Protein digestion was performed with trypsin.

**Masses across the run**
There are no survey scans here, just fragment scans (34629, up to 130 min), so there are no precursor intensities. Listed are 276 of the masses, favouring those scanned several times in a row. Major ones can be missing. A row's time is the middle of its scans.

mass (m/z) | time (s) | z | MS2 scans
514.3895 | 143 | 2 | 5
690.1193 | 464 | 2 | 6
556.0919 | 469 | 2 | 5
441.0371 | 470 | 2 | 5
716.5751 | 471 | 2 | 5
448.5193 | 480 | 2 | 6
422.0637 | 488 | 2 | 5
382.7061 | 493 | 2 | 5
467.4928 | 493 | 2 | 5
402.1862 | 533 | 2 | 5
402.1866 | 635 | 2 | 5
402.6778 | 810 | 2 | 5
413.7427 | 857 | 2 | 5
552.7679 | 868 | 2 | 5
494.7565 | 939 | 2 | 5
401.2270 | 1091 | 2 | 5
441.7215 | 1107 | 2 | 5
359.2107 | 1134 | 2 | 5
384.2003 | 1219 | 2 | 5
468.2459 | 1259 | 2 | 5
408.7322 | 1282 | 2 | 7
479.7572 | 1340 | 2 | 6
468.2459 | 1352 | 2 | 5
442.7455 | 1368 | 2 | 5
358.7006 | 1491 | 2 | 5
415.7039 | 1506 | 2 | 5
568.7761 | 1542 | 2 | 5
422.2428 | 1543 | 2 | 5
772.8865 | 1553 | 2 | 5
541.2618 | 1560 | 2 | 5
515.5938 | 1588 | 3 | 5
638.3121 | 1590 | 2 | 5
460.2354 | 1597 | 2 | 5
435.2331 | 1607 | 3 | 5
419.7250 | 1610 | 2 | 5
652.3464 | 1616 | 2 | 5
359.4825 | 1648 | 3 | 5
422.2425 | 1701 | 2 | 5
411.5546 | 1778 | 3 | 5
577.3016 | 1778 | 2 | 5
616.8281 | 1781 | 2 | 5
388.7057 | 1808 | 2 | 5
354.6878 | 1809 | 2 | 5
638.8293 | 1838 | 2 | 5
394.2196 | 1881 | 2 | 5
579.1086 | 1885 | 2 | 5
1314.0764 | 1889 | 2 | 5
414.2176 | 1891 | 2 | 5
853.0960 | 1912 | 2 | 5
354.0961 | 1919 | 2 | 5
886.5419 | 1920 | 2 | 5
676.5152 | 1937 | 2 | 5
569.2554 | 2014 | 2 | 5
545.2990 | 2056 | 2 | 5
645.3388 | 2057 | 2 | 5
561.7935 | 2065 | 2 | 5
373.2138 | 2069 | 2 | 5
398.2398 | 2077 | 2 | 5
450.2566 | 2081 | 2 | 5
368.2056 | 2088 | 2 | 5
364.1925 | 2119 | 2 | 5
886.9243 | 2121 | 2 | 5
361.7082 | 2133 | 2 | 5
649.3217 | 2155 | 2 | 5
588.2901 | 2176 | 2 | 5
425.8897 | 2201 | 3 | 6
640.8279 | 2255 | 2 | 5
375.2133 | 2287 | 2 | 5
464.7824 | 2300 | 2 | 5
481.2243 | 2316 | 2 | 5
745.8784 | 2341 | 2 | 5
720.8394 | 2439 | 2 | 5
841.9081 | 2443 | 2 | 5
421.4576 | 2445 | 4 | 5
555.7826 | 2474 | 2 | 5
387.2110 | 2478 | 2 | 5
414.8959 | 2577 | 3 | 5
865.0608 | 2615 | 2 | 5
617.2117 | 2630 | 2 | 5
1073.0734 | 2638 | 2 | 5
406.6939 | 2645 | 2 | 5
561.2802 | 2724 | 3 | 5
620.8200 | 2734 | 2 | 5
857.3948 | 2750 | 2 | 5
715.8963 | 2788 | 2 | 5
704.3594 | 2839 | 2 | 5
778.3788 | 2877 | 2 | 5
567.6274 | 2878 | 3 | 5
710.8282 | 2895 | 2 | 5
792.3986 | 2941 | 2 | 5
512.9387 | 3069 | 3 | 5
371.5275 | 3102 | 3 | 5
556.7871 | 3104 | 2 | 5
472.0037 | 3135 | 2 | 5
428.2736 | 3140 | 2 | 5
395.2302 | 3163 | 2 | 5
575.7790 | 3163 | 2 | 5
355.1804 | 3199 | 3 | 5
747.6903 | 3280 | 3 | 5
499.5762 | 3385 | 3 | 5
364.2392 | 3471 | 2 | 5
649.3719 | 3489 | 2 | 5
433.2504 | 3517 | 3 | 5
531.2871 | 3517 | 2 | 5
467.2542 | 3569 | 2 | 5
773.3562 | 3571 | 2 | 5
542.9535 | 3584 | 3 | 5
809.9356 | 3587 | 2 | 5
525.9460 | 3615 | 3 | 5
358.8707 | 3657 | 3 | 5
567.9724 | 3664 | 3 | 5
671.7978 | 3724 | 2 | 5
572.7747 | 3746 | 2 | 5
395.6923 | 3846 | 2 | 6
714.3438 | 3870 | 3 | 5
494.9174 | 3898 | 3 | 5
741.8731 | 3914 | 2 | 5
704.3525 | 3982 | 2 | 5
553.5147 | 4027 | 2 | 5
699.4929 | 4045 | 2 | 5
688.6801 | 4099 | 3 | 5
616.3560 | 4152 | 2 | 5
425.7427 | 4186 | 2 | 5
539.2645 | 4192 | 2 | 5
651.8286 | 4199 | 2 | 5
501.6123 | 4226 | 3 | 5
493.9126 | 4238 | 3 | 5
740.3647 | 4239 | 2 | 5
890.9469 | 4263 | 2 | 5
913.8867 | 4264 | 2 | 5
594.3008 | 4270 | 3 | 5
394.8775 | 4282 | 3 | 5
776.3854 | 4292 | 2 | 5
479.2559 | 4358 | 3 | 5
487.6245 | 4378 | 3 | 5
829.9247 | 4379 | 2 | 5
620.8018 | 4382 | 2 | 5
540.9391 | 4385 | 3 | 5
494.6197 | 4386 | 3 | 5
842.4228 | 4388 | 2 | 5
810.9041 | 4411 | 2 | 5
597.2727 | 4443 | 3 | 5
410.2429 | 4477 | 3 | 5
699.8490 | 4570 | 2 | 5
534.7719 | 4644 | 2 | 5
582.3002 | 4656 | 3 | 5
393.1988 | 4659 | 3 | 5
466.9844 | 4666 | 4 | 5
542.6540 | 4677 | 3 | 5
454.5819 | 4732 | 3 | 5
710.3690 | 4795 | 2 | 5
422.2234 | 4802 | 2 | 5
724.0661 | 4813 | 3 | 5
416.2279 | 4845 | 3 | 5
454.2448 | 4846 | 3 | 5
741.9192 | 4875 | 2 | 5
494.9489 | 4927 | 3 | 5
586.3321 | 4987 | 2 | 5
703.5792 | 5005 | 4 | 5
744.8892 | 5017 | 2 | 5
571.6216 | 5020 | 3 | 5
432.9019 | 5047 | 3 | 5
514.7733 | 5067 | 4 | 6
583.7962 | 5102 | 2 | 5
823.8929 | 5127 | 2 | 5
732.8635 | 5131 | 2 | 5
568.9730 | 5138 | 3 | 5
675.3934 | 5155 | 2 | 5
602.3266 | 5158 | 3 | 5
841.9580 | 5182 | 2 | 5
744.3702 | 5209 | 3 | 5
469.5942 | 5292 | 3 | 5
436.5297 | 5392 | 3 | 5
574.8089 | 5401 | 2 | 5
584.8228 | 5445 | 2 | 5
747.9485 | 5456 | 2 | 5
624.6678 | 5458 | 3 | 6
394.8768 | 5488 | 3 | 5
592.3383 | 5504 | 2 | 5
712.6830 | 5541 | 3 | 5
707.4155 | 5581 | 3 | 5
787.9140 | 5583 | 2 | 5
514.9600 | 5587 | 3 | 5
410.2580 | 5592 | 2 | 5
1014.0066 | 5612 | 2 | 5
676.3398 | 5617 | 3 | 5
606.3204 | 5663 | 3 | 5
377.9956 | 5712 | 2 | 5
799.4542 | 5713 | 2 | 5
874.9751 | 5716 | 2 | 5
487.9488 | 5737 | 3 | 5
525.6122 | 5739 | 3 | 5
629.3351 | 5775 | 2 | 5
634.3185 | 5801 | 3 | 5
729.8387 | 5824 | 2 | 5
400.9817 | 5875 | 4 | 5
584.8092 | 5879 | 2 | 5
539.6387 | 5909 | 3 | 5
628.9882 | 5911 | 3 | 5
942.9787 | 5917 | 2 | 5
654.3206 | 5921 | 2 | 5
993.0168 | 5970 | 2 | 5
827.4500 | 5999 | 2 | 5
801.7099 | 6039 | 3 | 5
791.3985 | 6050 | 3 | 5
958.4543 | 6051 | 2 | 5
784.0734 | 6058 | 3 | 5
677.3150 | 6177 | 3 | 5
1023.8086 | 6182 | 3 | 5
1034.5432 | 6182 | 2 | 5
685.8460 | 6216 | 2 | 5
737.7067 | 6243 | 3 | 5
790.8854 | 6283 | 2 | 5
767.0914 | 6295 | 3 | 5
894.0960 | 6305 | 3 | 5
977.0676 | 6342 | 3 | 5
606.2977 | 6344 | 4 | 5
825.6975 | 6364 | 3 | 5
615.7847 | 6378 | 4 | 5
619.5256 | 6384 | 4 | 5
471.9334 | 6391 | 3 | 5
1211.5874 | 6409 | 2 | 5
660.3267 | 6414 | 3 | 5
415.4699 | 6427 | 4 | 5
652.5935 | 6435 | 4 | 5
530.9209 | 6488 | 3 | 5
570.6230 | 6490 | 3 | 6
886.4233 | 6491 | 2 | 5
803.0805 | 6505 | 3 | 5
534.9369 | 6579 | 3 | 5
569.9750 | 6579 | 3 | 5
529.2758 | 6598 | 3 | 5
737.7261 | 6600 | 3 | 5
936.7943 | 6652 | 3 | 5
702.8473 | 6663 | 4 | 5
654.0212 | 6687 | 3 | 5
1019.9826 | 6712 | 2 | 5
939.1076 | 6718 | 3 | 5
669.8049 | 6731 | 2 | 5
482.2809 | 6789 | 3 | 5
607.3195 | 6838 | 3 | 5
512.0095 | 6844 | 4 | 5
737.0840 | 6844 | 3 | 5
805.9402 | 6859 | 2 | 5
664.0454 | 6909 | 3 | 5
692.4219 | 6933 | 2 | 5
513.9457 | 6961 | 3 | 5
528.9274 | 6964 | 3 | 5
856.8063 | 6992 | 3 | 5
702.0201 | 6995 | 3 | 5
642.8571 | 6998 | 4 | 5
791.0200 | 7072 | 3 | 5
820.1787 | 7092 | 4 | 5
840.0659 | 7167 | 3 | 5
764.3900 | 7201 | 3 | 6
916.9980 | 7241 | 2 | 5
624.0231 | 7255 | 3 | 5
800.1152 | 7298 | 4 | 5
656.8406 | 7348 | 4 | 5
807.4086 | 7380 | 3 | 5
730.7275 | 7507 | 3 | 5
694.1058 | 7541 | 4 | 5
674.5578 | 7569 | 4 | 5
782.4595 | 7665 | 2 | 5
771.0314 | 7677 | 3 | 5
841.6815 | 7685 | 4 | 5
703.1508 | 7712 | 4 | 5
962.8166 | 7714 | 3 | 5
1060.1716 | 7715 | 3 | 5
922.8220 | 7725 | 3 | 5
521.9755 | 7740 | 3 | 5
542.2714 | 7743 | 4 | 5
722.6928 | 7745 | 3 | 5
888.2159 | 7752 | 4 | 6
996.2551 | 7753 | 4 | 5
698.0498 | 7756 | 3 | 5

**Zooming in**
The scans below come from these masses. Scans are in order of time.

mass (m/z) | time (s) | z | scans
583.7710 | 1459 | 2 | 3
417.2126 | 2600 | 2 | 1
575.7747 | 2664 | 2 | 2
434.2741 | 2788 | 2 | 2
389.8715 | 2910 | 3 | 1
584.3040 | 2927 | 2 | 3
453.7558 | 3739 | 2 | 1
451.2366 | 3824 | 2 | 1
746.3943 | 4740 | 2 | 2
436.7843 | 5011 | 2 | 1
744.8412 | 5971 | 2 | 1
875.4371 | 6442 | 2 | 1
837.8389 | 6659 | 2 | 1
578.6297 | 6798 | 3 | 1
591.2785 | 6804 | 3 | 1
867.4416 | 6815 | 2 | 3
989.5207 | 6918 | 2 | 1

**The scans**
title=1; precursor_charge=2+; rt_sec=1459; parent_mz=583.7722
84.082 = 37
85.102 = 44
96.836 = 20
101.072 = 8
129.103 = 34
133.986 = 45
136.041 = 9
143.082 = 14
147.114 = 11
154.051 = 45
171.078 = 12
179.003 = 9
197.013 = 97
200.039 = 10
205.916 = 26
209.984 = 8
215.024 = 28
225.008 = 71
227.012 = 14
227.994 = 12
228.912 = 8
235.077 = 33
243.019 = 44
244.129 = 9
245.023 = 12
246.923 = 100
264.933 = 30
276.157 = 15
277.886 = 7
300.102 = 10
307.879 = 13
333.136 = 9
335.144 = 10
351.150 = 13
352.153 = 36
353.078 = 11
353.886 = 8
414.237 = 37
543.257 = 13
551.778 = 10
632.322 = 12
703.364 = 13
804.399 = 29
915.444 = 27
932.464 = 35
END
Peaks accounted for:
84.082  imm(K-NH3)
101.072  imm(Q)
129.103  y_1-H2O
147.114  y_1
171.078  b_2-CH4SO
235.077  b_2
276.157  y_2
335.144  a_3
551.778  p-CH4SO^2
632.322  y_5
703.364  y_6
804.399  y_7
915.444  y_8-NH3
932.464  y_8
Putative peptide: SM(+15.99)QTALQDEK, almost certain

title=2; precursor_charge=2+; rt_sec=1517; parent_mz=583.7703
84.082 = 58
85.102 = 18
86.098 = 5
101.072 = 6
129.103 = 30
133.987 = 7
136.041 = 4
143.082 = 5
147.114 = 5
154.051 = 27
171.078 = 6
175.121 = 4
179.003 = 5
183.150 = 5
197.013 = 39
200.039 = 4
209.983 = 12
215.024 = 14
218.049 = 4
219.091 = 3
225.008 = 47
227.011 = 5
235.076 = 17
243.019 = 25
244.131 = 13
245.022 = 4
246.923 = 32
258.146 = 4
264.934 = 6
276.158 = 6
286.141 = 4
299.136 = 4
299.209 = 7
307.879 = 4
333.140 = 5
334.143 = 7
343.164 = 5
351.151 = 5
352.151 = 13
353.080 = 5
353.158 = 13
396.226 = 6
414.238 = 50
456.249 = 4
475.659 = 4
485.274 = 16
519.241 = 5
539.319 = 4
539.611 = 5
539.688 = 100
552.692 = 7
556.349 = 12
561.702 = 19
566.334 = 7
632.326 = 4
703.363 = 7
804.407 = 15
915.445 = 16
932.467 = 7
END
The same precursor as scan 1. Recurring here: that scan's b_2, y_1, y_2, y_5, y_6, y_7 and y_8.
Peaks accounted for:
84.082  imm(K-NH3)
86.098  imm(L/I)
101.072  imm(Q)
129.103  y_1-H2O
147.114  y_1
171.078  b_2-CH4SO
235.076  b_2
258.146  y_2-H2O
276.158  y_2
299.136  b_3-CH4SO
519.241  y_4
632.326  y_5
703.363  y_6
804.407  y_7
915.445  y_8-NH3
932.467  y_8
Putative peptide: SM(+15.99)QTALQDEK, highly likely

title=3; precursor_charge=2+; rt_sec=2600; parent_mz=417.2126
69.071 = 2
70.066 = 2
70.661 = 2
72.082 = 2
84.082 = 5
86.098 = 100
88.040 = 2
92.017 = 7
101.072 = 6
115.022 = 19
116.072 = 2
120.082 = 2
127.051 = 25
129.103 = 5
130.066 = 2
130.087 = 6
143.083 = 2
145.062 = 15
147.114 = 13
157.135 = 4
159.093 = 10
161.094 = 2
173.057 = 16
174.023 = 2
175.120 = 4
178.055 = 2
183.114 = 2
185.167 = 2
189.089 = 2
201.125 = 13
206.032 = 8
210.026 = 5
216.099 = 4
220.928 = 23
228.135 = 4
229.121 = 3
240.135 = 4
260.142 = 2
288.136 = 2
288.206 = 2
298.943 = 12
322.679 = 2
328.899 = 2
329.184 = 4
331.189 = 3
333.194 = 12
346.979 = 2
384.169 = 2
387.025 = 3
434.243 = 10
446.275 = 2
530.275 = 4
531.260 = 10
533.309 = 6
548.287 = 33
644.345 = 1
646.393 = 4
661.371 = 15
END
Peaks accounted for:
84.082  imm(K-NH3)
86.098  imm(L/I)
88.040  imm(D)
129.103  y_1-H2O
130.087  y_1-NH3
145.062  a_2
147.114  y_1
159.093  imm(W)
173.057  b_2
201.125  int DI-CO
216.099  int NT
228.135  int IN
229.121  int DI
260.142  int TW-CO
288.136  int TW
322.679  y_5-NH3^2
329.184  int INT
331.189  y_5^2
333.194  y_2
434.243  y_3
530.275  y_4-H2O
531.260  y_4-NH3
548.287  y_4
644.345  y_5-NH3
661.371  y_5
Putative peptide: GDINTWK, highly likely

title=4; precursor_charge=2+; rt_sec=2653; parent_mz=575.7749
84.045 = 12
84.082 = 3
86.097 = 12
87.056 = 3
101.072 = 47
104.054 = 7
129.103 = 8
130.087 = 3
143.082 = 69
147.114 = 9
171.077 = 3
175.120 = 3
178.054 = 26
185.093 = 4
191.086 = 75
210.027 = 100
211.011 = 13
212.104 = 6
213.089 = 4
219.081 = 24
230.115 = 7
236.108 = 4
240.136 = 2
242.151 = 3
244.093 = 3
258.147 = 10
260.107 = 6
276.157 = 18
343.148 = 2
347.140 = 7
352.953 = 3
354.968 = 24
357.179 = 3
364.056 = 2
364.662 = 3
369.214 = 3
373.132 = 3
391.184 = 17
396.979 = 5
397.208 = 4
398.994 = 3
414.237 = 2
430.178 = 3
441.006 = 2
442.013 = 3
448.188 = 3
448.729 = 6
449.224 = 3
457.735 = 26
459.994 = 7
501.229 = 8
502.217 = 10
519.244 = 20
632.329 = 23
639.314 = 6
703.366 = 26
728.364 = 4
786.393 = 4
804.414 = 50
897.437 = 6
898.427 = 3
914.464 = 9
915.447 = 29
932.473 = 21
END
Against scan 2, this peptide measures about 15.99 Da lighter. The peaks in common include scan 2's y_1, y_2, y_4, y_5, y_6, y_7 and y_8. Moved by the same mass: that scan's b_2 to 219.081.
Peaks accounted for:
84.045  imm(E-H2O)
84.082  imm(K-NH3)
86.097  imm(L/I)
101.072  imm(Q)
104.054  imm(M)
129.103  y_1-H2O
130.087  y_1-NH3
147.114  y_1
191.086  a_2
212.104  int QT-H2O
219.081  b_2
230.115  int QT
242.151  int LQ
244.093  int QD
258.147  y_2-H2O
260.107  int MQ
276.157  y_2
347.140  b_3
357.179  int LQD
391.184  y_3
414.237  int QTAL
430.178  b_4-H2O
448.188  b_4
457.735  y_8-H2O^2
501.229  y_4-H2O
502.217  y_4-NH3
519.244  y_4
632.329  y_5
703.366  y_6
804.414  y_7
914.464  y_8-H2O
915.447  y_8-NH3
932.473  y_8
Putative peptide: SMQTALQDEK, almost certain

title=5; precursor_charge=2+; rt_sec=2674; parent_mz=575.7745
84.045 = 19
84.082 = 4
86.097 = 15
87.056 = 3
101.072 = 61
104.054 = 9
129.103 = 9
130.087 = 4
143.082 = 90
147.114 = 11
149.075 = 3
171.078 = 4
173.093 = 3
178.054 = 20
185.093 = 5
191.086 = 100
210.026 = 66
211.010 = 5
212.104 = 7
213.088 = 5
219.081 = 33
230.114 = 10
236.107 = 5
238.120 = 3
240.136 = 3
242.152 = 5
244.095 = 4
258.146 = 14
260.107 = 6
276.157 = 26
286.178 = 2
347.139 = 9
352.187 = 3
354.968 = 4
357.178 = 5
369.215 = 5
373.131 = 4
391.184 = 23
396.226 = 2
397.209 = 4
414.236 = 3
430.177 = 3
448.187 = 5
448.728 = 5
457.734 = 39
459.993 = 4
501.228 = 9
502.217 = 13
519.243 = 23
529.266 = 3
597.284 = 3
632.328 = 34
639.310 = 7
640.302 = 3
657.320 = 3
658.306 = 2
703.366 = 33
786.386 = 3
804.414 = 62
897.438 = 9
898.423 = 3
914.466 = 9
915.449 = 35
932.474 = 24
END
Same precursor as scan 4 and at about the same time. Recurring here: that scan's y_1, y_2, y_3, y_4, y_5, y_6, y_7 and y_8.
Peaks accounted for:
84.045  imm(E-H2O)
84.082  imm(K-NH3)
86.097  imm(L/I)
101.072  imm(Q)
104.054  imm(M)
129.103  y_1-H2O
130.087  y_1-NH3
147.114  y_1
173.093  int TA
191.086  a_2
212.104  int QT-H2O
219.081  b_2
230.114  int QT
242.152  int LQ
244.095  int QD
258.146  y_2-H2O
260.107  int MQ
276.157  y_2
286.178  int TAL
347.139  b_3
352.187  y_6^2
357.178  int LQD
391.184  y_3
414.236  int QTAL
430.177  b_4-H2O
448.187  b_4
457.734  y_8-H2O^2
501.228  y_4-H2O
502.217  y_4-NH3
519.243  y_4
632.328  y_5
703.366  y_6
804.414  y_7
914.466  y_8-H2O
915.449  y_8-NH3
932.474  y_8
Putative peptide: SMQTALQDEK, almost certain

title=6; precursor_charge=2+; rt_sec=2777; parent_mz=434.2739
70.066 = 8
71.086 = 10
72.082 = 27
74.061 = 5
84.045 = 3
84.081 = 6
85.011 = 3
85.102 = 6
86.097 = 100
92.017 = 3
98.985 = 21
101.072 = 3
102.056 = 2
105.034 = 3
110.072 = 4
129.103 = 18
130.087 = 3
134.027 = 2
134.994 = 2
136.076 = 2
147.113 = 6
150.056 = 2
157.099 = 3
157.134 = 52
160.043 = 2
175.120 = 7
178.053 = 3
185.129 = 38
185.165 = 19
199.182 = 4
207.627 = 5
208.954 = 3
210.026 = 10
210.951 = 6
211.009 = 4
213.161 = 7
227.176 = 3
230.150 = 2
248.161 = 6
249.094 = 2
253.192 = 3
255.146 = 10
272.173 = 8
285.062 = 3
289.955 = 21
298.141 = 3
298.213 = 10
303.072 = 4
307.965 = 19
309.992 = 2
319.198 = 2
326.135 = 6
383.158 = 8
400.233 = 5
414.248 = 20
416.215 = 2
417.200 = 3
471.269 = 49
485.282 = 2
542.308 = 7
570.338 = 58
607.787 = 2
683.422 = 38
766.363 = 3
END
Peaks accounted for:
70.066  imm(P)
72.082  imm(V)
84.045  imm(Q-NH3)
86.097  imm(L/I)
101.072  imm(Q)
157.134  a_2
175.120  y_1
185.129  b_2
185.165  int IV-CO
199.182  int LI-CO
213.161  int IV
227.176  int LI
255.146  y_2-NH3
272.173  y_2
298.213  b_3
400.233  y_3
471.269  y_4
570.338  y_5
683.422  y_6
Putative peptide: ALIVAQPR, almost certain

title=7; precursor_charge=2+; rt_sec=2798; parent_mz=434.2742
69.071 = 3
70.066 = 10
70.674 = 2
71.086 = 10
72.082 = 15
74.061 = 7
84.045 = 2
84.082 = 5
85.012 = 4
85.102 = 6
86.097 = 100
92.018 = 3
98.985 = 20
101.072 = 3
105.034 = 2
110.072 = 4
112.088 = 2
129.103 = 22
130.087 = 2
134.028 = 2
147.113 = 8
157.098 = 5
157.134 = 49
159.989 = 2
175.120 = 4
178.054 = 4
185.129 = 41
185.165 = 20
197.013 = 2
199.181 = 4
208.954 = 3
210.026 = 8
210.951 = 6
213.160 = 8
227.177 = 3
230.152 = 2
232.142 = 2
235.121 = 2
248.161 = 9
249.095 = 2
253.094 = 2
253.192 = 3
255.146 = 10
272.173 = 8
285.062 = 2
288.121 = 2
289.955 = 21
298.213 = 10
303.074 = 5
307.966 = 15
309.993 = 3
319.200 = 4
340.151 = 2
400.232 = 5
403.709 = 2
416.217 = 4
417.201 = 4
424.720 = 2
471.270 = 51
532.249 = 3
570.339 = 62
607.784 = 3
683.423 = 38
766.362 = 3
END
Same precursor as scan 6 and at about the same time. Recurring here: scan 6's b_2, b_3, y_1, y_2, y_3, y_4, y_5 and y_6.
Peaks accounted for:
70.066  imm(P)
72.082  imm(V)
84.045  imm(Q-NH3)
86.097  imm(L/I)
101.072  imm(Q)
112.088  imm(R-NH3)
157.134  a_2
175.120  y_1
185.129  b_2
185.165  int IV-CO
199.181  int LI-CO
213.160  int IV
227.177  int LI
255.146  y_2-NH3
272.173  y_2
298.213  b_3
400.232  y_3
471.270  y_4
570.339  y_5
683.423  y_6
Putative peptide: ALIVAQPR, almost certain

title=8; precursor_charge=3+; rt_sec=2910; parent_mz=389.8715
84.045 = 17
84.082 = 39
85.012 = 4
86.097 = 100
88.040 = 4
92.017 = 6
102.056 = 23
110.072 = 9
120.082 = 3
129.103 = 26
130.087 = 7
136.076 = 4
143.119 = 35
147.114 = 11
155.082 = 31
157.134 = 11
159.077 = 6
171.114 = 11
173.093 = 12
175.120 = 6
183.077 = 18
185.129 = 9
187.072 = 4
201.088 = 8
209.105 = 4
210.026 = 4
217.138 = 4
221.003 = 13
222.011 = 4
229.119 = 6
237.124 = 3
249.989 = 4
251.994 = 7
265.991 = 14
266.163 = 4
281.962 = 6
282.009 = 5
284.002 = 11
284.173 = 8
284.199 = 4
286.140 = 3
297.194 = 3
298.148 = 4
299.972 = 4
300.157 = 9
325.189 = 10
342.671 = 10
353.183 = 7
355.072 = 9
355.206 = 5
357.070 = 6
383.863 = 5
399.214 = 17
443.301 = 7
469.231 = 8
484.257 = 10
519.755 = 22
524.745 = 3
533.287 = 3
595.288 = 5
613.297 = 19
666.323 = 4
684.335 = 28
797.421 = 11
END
Peaks accounted for:
84.045  imm(E-H2O)
84.082  imm(K-NH3)
86.097  imm(L/I)
102.056  a_1
110.072  imm(H)
129.103  y_1-H2O
130.087  y_1-NH3
143.119  int GL-CO
147.114  y_1
157.134  int LA-CO
171.114  int GL
173.093  a_2
183.077  b_2-H2O
185.129  int LA
201.088  b_2
209.105  int AH
266.163  y_2-H2O
284.173  y_2
284.199  int GLL
298.148  y_5-H2O^2
342.671  y_6^2
353.183  b_4-H2O
399.214  y_7^2
484.257  y_4
595.288  y_5-H2O
613.297  y_5
666.323  y_6-H2O
684.335  y_6
797.421  y_7
Putative peptide: EAGLLAEEAHK, almost certain

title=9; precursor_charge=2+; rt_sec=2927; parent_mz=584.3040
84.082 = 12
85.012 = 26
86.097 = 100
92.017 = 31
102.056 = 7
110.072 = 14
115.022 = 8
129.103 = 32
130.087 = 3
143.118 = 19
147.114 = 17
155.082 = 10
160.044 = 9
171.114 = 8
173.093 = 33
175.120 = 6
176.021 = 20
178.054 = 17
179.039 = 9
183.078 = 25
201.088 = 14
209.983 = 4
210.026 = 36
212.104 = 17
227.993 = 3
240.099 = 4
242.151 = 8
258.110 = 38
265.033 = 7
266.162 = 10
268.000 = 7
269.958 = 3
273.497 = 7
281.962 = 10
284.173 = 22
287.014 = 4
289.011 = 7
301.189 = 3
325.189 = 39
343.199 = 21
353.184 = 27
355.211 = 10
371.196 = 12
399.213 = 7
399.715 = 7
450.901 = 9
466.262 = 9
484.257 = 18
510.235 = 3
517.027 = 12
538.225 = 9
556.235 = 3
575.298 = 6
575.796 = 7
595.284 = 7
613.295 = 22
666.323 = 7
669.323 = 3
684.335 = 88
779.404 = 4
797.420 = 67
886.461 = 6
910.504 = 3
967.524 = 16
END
Same neutral mass as scan 8, in a different charge state and at about the same time. Shared peaks include scan 8's b_2, y_1, y_2, y_4, y_5, y_6, y_7 and y_7^2.
Peaks accounted for:
84.082  imm(K-NH3)
86.097  imm(L/I)
102.056  a_1
110.072  imm(H)
129.103  y_1-H2O
130.087  y_1-NH3
143.118  int GL-CO
147.114  y_1
171.114  int GL
173.093  a_2
183.078  b_2-H2O
201.088  b_2
240.099  b_3-H2O
242.151  int AGL
258.110  b_3
266.162  y_2-H2O
284.173  y_2
343.199  a_4
353.184  b_4-H2O
355.211  y_3
371.196  b_4
399.213  y_7^2
399.715  y_7^2 isotope
484.257  y_4
575.298  p-H2O^2
575.796  p-NH3^2
595.284  y_5-H2O
613.295  y_5
666.323  y_6-H2O
684.335  y_6
779.404  y_7-H2O
797.420  y_7
910.504  y_8
967.524  y_9
Putative peptide: EAGLLAEEAHK, almost certain

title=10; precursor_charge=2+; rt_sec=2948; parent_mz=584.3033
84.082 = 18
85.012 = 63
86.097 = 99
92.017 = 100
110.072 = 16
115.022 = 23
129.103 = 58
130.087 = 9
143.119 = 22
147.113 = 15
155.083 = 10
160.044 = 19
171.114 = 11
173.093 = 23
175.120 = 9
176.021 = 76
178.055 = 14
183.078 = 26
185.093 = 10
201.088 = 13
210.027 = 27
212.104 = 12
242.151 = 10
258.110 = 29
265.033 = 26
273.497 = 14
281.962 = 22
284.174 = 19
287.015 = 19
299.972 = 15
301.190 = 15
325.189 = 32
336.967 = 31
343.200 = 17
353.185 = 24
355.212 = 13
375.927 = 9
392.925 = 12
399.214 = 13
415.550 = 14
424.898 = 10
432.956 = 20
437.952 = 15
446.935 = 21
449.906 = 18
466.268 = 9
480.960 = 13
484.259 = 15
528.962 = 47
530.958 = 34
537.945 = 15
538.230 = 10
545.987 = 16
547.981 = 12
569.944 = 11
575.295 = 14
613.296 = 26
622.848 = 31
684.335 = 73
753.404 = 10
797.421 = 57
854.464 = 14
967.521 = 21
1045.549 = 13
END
The same neutral mass as scan 8, in a different charge state. The peaks in common include that scan's b_2, y_1, y_2, y_4, y_5, y_6, y_7 and y_7^2.
Peaks accounted for:
84.082  imm(K-NH3)
86.097  imm(L/I)
110.072  imm(H)
129.103  y_1-H2O
130.087  y_1-NH3
147.113  y_1
173.093  a_2
183.078  b_2-H2O
201.088  b_2
242.151  int AGL
258.110  b_3
284.174  y_2
353.185  b_4-H2O
355.212  y_3
399.214  y_7^2
466.268  b_5-H2O
484.259  y_4
613.296  y_5
684.335  y_6
797.421  y_7
967.521  y_9
Putative peptide: EAGLLAEEAHK, almost certain

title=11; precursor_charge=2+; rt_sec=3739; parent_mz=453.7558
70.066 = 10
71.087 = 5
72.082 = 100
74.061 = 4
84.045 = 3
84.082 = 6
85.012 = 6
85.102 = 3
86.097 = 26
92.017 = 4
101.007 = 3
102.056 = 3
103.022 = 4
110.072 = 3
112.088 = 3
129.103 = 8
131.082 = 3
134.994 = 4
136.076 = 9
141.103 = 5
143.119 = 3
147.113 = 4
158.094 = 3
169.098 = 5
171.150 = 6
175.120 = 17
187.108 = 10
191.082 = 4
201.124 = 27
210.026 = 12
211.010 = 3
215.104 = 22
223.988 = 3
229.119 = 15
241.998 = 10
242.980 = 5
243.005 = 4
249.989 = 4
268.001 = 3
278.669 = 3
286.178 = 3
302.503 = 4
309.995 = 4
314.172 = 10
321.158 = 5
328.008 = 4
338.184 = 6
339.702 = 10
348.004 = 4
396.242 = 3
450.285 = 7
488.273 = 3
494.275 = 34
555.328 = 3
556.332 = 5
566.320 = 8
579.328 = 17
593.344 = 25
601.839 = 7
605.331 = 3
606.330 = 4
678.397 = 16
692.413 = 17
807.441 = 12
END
Peaks accounted for:
72.082  imm(V)
112.088  imm(R-NH3)
136.076  imm(Y)
158.094  y_1-NH3
175.120  y_1
187.108  a_2
215.104  b_2
286.178  a_3
314.172  b_3
321.158  y_2-NH3
338.184  y_2
494.275  y_4
593.344  y_5
692.413  y_6
807.441  y_7
Putative peptide: VDVVGVYR, almost certain

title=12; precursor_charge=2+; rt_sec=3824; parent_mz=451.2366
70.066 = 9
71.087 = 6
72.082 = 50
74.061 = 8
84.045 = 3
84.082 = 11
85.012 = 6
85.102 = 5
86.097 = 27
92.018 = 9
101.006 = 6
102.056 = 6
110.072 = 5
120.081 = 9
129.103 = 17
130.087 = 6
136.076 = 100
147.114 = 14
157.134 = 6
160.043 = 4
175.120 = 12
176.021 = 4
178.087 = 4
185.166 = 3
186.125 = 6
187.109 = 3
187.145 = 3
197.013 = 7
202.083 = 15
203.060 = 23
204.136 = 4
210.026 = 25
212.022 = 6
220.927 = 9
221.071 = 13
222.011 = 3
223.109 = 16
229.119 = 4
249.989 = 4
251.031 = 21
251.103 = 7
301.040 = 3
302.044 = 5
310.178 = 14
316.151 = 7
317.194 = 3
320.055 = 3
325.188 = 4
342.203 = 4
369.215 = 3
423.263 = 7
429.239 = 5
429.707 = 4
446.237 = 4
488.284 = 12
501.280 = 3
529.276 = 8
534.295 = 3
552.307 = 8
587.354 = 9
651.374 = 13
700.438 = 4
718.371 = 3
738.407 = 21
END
Peaks accounted for:
72.082  imm(V)
84.045  imm(E-H2O)
84.082  imm(K-NH3)
86.097  imm(L/I)
102.056  imm(E)
129.103  y_1-H2O
130.087  y_1-NH3
136.076  imm(Y)
147.114  y_1
187.109  int SV
223.109  a_2
229.119  int VE
251.103  b_2
310.178  y_2
316.151  int SVE
342.203  int VEL
423.263  y_3
429.239  int SVEL
534.295  y_4-H2O
552.307  y_4
651.374  y_5
738.407  y_6
Putative peptide: YSVELYK, almost certain

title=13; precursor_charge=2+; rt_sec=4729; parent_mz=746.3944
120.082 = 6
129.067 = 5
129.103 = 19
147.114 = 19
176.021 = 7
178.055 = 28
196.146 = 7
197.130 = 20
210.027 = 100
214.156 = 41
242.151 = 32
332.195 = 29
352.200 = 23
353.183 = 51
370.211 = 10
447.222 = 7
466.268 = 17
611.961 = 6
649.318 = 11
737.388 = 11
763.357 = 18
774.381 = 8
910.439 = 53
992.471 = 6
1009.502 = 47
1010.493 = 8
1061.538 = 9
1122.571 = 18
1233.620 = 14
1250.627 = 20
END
Peaks accounted for:
120.082  imm(F)
129.103  y_1-H2O
147.114  y_1
214.156  a_2
242.151  b_2
332.195  y_3
352.200  b_3-H2O
353.183  b_3-NH3
370.211  b_3
447.222  y_4
466.268  b_4-NH3
649.318  y_6
737.388  p-H2O^2
763.357  y_7
910.439  y_8
992.471  y_9-NH3
1009.502  y_9
1122.571  y_10
1233.620  y_11-NH3
Putative peptide: QIQIVFNTTDGQK, almost certain

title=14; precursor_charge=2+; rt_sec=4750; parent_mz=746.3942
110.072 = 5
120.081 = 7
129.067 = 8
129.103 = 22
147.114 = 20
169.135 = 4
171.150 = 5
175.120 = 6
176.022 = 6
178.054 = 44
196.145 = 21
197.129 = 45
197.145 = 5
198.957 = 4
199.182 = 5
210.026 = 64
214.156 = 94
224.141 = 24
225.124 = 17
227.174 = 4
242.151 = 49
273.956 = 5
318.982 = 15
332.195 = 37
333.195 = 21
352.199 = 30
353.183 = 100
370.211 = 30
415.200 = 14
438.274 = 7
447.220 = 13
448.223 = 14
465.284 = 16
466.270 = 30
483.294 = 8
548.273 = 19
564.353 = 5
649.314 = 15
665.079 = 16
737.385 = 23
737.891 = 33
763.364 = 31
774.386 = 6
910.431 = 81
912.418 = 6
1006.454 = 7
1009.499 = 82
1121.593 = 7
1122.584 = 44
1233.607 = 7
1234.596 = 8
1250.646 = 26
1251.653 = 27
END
Same precursor as scan 13 and at about the same time. The peaks in common include scan 13's y_1, y_3, y_4, y_6, y_7, y_8, y_9 and y_10.
Peaks accounted for:
120.081  imm(F)
129.103  y_1-H2O
147.114  y_1
214.156  a_2
224.141  b_2-H2O
225.124  b_2-NH3
242.151  b_2
332.195  y_3
352.199  b_3-H2O
353.183  b_3-NH3
370.211  b_3
447.220  y_4
465.284  b_4-H2O
466.270  b_4-NH3
483.294  b_4
548.273  y_5
564.353  b_5-H2O
649.314  y_6
737.385  p-H2O^2
737.891  p-NH3^2
763.364  y_7
910.431  y_8
1009.499  y_9
1122.584  y_10
1233.607  y_11-NH3
1250.646  y_11
1251.653  y_11 isotope
Putative peptide: QIQIVFNTTDGQK, almost certain

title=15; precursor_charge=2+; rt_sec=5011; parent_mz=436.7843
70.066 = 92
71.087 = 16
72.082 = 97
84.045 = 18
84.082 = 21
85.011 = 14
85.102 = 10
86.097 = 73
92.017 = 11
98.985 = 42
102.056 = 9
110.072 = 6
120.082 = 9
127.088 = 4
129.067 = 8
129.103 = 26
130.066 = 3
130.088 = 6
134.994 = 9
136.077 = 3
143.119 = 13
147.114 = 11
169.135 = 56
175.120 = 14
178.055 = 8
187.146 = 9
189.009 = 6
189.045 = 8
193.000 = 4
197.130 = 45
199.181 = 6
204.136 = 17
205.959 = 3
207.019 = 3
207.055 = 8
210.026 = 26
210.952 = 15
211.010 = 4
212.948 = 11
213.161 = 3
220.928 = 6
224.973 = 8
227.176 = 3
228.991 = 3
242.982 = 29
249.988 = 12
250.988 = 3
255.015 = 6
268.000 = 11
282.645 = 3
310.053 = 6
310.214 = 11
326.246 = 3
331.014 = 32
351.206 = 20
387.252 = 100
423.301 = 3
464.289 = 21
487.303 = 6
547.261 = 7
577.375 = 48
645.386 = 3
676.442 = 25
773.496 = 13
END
Peaks accounted for:
70.066  imm(P)
72.082  imm(V)
84.082  imm(K-NH3)
86.097  imm(L/I)
120.082  imm(F)
129.103  y_1-H2O
130.088  y_1-NH3
147.114  y_1
169.135  a_2
197.130  b_2
199.181  int IL-CO
204.136  y_2
213.161  int VI
227.176  int IL
310.214  int PVI
326.246  int VIL
351.206  y_3
387.252  y_7^2
423.301  int PVIL
464.289  y_4
577.375  y_5
676.442  y_6
773.496  y_7
Putative peptide: VPVILFGK, almost certain

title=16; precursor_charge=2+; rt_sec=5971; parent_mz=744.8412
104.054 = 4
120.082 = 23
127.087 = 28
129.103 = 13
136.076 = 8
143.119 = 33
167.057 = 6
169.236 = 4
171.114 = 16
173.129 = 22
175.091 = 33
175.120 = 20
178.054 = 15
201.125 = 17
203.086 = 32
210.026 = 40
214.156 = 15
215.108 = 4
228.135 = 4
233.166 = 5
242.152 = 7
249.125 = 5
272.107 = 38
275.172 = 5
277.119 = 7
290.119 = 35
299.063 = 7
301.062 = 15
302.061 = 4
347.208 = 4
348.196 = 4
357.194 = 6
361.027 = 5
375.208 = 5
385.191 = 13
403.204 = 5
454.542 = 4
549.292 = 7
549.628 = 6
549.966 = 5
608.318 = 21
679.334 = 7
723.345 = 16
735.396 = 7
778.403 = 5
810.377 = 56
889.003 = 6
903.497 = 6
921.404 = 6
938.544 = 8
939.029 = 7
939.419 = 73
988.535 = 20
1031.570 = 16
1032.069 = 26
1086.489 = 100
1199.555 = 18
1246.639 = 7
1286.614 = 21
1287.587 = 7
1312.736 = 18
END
Peaks accounted for:
104.054  imm(M)
120.082  imm(F)
173.129  int SL-CO
175.091  a_2
175.120  y_1
201.125  int SL
203.086  b_2
249.125  int FE-CO
272.107  b_3-H2O
277.119  int FE
290.119  b_3
347.208  y_3
348.196  int SLF
375.208  a_4
385.191  b_4-H2O
403.204  b_4
608.318  y_5
723.345  y_6
810.377  y_7
921.404  y_8-H2O
939.419  y_8
1086.489  y_9
1286.614  y_11
Putative peptide: AMSLFESDFNTAR, almost certain

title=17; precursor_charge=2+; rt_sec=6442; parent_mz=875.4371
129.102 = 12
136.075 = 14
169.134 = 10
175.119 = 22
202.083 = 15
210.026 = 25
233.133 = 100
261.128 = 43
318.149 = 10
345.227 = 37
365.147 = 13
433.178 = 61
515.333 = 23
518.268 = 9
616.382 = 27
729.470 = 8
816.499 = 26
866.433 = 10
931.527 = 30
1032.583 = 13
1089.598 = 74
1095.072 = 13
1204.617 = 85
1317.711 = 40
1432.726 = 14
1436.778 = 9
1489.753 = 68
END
Peaks accounted for:
175.119  y_1
233.133  a_2
261.128  b_2
318.149  b_3
345.227  y_3
433.178  b_4
515.333  y_5
616.382  y_6
729.470  y_7
816.499  y_8
866.433  p-H2O^2
931.527  y_9
1032.583  y_10
1089.598  y_11
1204.617  y_12
1317.711  y_13
1432.726  y_14
1489.753  y_15
Putative peptide: M(+15.99)IGDLDGTDSLTGIAVR, almost certain

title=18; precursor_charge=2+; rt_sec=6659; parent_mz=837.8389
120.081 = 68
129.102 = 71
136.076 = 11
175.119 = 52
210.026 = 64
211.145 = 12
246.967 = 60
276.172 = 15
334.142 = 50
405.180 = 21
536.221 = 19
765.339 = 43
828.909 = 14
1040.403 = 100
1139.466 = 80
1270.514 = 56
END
Peaks accounted for:
120.081  imm(F)
175.119  y_1
334.142  b_3
405.180  b_4
536.221  b_5
765.339  y_6
1040.403  y_8
1139.466  y_9
1270.514  y_10
Putative peptide: ADFAMVC(+57.02)DTGMWDR, highly likely

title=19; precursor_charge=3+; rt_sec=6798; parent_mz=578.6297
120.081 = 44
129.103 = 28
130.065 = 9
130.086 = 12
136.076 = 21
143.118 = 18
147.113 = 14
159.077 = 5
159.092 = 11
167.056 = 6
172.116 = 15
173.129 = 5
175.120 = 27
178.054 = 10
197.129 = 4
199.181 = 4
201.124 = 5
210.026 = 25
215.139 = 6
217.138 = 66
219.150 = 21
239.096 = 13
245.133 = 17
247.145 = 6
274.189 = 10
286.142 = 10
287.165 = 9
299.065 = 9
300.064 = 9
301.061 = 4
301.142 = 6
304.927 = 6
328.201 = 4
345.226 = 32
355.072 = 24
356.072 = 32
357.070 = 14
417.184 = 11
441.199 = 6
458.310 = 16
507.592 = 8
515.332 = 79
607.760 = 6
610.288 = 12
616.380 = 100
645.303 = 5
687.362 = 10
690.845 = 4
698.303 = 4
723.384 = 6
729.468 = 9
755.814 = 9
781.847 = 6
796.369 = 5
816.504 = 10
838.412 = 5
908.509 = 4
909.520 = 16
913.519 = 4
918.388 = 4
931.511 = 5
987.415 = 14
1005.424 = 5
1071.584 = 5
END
Relative to scan 17, the neutral mass is about 15.99 Da lighter. The peaks in common include that scan's y_1, y_3, y_5, y_6, y_7 and y_8. Moved by the same mass: scan 17's b_2 to 245.133, b_4 to 417.184.
Peaks accounted for:
159.077  int GT
173.129  int SL-CO
175.120  y_1
197.129  int LT-H2O
201.124  int SL
215.139  int LT
217.138  a_2
245.133  b_2
274.189  y_2
286.142  int IGD
328.201  y_3-NH3
345.226  y_3
417.184  b_4
458.310  y_4
515.332  y_5
616.380  y_6
729.468  y_7
816.504  y_8
913.519  y_9-H2O
918.388  b_9
987.415  b_10-H2O
1005.424  b_10
1071.584  y_11-H2O
Putative peptide: MIGDLDGTDSLTGIAVR, almost certain

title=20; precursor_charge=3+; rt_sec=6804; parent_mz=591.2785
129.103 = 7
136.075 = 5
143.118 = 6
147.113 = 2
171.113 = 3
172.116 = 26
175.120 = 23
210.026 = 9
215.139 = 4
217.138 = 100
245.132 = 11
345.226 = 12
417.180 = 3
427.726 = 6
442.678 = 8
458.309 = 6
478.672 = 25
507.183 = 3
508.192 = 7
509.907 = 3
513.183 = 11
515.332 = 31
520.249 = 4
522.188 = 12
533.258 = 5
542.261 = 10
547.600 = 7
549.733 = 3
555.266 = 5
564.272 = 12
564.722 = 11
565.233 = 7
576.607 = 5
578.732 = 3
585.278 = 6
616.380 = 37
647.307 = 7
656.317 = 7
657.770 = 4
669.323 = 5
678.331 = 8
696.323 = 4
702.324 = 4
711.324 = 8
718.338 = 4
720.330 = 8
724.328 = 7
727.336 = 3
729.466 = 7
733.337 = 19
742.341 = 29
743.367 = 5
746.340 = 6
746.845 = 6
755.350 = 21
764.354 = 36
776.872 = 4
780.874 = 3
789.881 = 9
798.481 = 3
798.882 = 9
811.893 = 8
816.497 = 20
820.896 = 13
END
Relative to scan 19, the neutral mass is about 37.95 Da heavier. Recurring here: that scan's b_4, y_1, y_3, y_4, y_5, y_6, y_7 and y_8.
Peaks accounted for:
143.118  int IG-CO
171.113  int IG
175.120  y_1
215.139  int LT
217.138  a_2
245.132  b_2
345.226  y_3
417.180  b_4
458.309  y_4
509.907  y_15^3
515.332  y_5
547.600  y_16^3
555.266  y_11-H2O^2
564.272  y_11^2
585.278  p-H2O^3
616.380  y_6
669.323  y_13-H2O^2
678.331  y_13^2
727.336  y_14-NH3^2
729.466  y_7
755.350  y_15-H2O^2
764.354  y_15^2
798.481  y_8-H2O
811.893  y_16-H2O^2
816.497  y_8
820.896  y_16^2
Putative peptide: MIGDLDGTDSLTGIAVR + a calcium ion in place of two protons (+37.947 Da) (site open), highly likely

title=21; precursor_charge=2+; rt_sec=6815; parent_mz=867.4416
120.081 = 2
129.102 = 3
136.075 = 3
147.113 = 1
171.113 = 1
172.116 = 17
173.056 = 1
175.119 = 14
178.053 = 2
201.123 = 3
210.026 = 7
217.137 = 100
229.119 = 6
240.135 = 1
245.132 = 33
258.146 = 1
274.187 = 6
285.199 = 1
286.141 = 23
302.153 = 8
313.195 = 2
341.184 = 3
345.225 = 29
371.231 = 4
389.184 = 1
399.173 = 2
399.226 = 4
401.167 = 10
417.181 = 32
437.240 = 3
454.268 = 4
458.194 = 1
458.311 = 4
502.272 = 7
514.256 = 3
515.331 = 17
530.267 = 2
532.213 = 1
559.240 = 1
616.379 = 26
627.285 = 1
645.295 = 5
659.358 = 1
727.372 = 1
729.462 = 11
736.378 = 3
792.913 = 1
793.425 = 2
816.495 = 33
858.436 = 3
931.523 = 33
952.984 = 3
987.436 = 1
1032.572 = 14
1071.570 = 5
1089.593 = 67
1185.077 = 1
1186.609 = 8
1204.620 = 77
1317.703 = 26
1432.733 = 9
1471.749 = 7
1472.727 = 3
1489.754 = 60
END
Same neutral mass as scan 19, in a different charge state and at about the same time. Shared peaks include scan 19's y_1, y_2, y_3, y_4, y_5, y_6, y_7 and y_8.
Peaks accounted for:
171.113  int IG
173.056  int GD
175.119  y_1
201.123  int SL
217.137  a_2
229.119  int DL
245.132  b_2
274.187  y_2
286.141  int IGD
302.153  b_3
345.225  y_3
389.184  a_4
399.173  b_4-H2O
399.226  int IGDL
401.167  int GDLD
417.181  b_4
458.311  y_4
502.272  a_5
515.331  y_5
530.267  b_5
616.379  y_6
627.285  b_6-H2O
645.295  b_6
659.358  y_13^2
729.462  y_7
736.378  y_15-H2O^2
792.913  y_16-H2O^2
816.495  y_8
858.436  p-H2O^2
931.523  y_9
1032.572  y_10
1089.593  y_11
1186.609  y_12-H2O
1204.620  y_12
1317.703  y_13
1432.733  y_14
1471.749  y_15-H2O
1472.727  y_15-NH3
1489.754  y_15
Putative peptide: MIGDLDGTDSLTGIAVR, almost certain

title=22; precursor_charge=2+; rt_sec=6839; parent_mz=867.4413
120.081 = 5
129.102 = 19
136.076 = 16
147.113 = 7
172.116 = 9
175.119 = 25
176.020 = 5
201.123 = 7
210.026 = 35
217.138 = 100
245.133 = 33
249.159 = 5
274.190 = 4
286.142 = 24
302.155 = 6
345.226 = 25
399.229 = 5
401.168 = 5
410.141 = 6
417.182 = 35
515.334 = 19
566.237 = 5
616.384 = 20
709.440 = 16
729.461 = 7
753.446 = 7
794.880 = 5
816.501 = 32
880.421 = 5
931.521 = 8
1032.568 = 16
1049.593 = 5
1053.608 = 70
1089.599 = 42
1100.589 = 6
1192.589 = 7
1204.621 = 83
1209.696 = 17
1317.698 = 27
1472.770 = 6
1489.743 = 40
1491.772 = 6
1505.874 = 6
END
The same precursor as scan 21 and at about the same time. The peaks in common include that scan's y_7, y_8, y_9, y_10, y_11, y_12, y_13 and y_15.
Peaks accounted for:
175.119  y_1
201.123  int SL
217.138  a_2
245.133  b_2
274.190  y_2
286.142  int IGD
302.155  b_3
345.226  y_3
401.168  int GDLD
417.182  b_4
515.334  y_5
616.384  y_6
729.461  y_7
816.501  y_8
931.521  y_9
1032.568  y_10
1089.599  y_11
1204.621  y_12
1317.698  y_13
1489.743  y_15
Putative peptide: MIGDLDGTDSLTGIAVR, almost certain

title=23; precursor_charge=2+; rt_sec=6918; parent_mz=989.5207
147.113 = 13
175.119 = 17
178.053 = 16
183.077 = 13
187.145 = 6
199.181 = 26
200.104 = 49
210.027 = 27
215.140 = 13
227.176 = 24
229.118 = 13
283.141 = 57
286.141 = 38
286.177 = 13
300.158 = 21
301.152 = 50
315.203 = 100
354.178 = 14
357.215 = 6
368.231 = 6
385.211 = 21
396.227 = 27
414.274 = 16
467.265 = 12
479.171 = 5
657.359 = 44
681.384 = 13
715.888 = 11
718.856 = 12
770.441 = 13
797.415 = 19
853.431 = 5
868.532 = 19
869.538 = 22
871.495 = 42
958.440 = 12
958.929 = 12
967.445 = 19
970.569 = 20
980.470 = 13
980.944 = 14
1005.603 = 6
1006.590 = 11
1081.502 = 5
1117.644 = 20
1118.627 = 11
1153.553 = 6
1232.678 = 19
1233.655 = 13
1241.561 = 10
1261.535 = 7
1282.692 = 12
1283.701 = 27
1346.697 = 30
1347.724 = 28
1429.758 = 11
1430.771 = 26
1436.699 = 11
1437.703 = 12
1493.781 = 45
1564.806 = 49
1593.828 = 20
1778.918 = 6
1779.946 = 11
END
Peaks accounted for:
147.113  y_1
183.077  b_2-NH3
187.145  int TI-CO
200.104  b_2
215.140  int TI
229.118  int EV
283.141  b_3-H2O
286.141  int GEV
286.177  int TIA
301.152  b_3
315.203  y_3
396.227  b_4-H2O
414.274  y_4
467.265  b_5-H2O
657.359  y_7
770.441  y_8
871.495  y_9
970.569  y_10
1117.644  y_11
1346.697  y_13
1493.781  y_14
1564.806  y_15
1778.918  y_17
Putative peptide: AQTIAFNDFVTLGGEVPAK, almost certain

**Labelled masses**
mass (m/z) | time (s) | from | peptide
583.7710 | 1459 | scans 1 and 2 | SM(+15.99)QTALQDEK
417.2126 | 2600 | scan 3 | GDINTWK
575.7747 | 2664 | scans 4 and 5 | SMQTALQDEK
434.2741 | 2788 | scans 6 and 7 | ALIVAQPR
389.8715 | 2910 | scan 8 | EAGLLAEEAHK
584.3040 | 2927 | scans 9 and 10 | EAGLLAEEAHK
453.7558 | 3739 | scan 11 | VDVVGVYR
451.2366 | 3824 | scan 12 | YSVELYK
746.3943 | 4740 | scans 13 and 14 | QIQIVFNTTDGQK
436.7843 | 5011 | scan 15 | VPVILFGK
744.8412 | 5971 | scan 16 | AMSLFESDFNTAR
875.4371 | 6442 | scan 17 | M(+15.99)IGDLDGTDSLTGIAVR
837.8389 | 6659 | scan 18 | ADFAMVC(+57.02)DTGMWDR
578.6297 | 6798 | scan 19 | MIGDLDGTDSLTGIAVR
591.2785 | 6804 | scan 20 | MIGDLDGTDSLTGIAVR plus a calcium ion in place of two protons (+37.947 Da), site not determined
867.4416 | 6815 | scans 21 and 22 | MIGDLDGTDSLTGIAVR
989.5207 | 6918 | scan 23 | AQTIAFNDFVTLGGEVPAK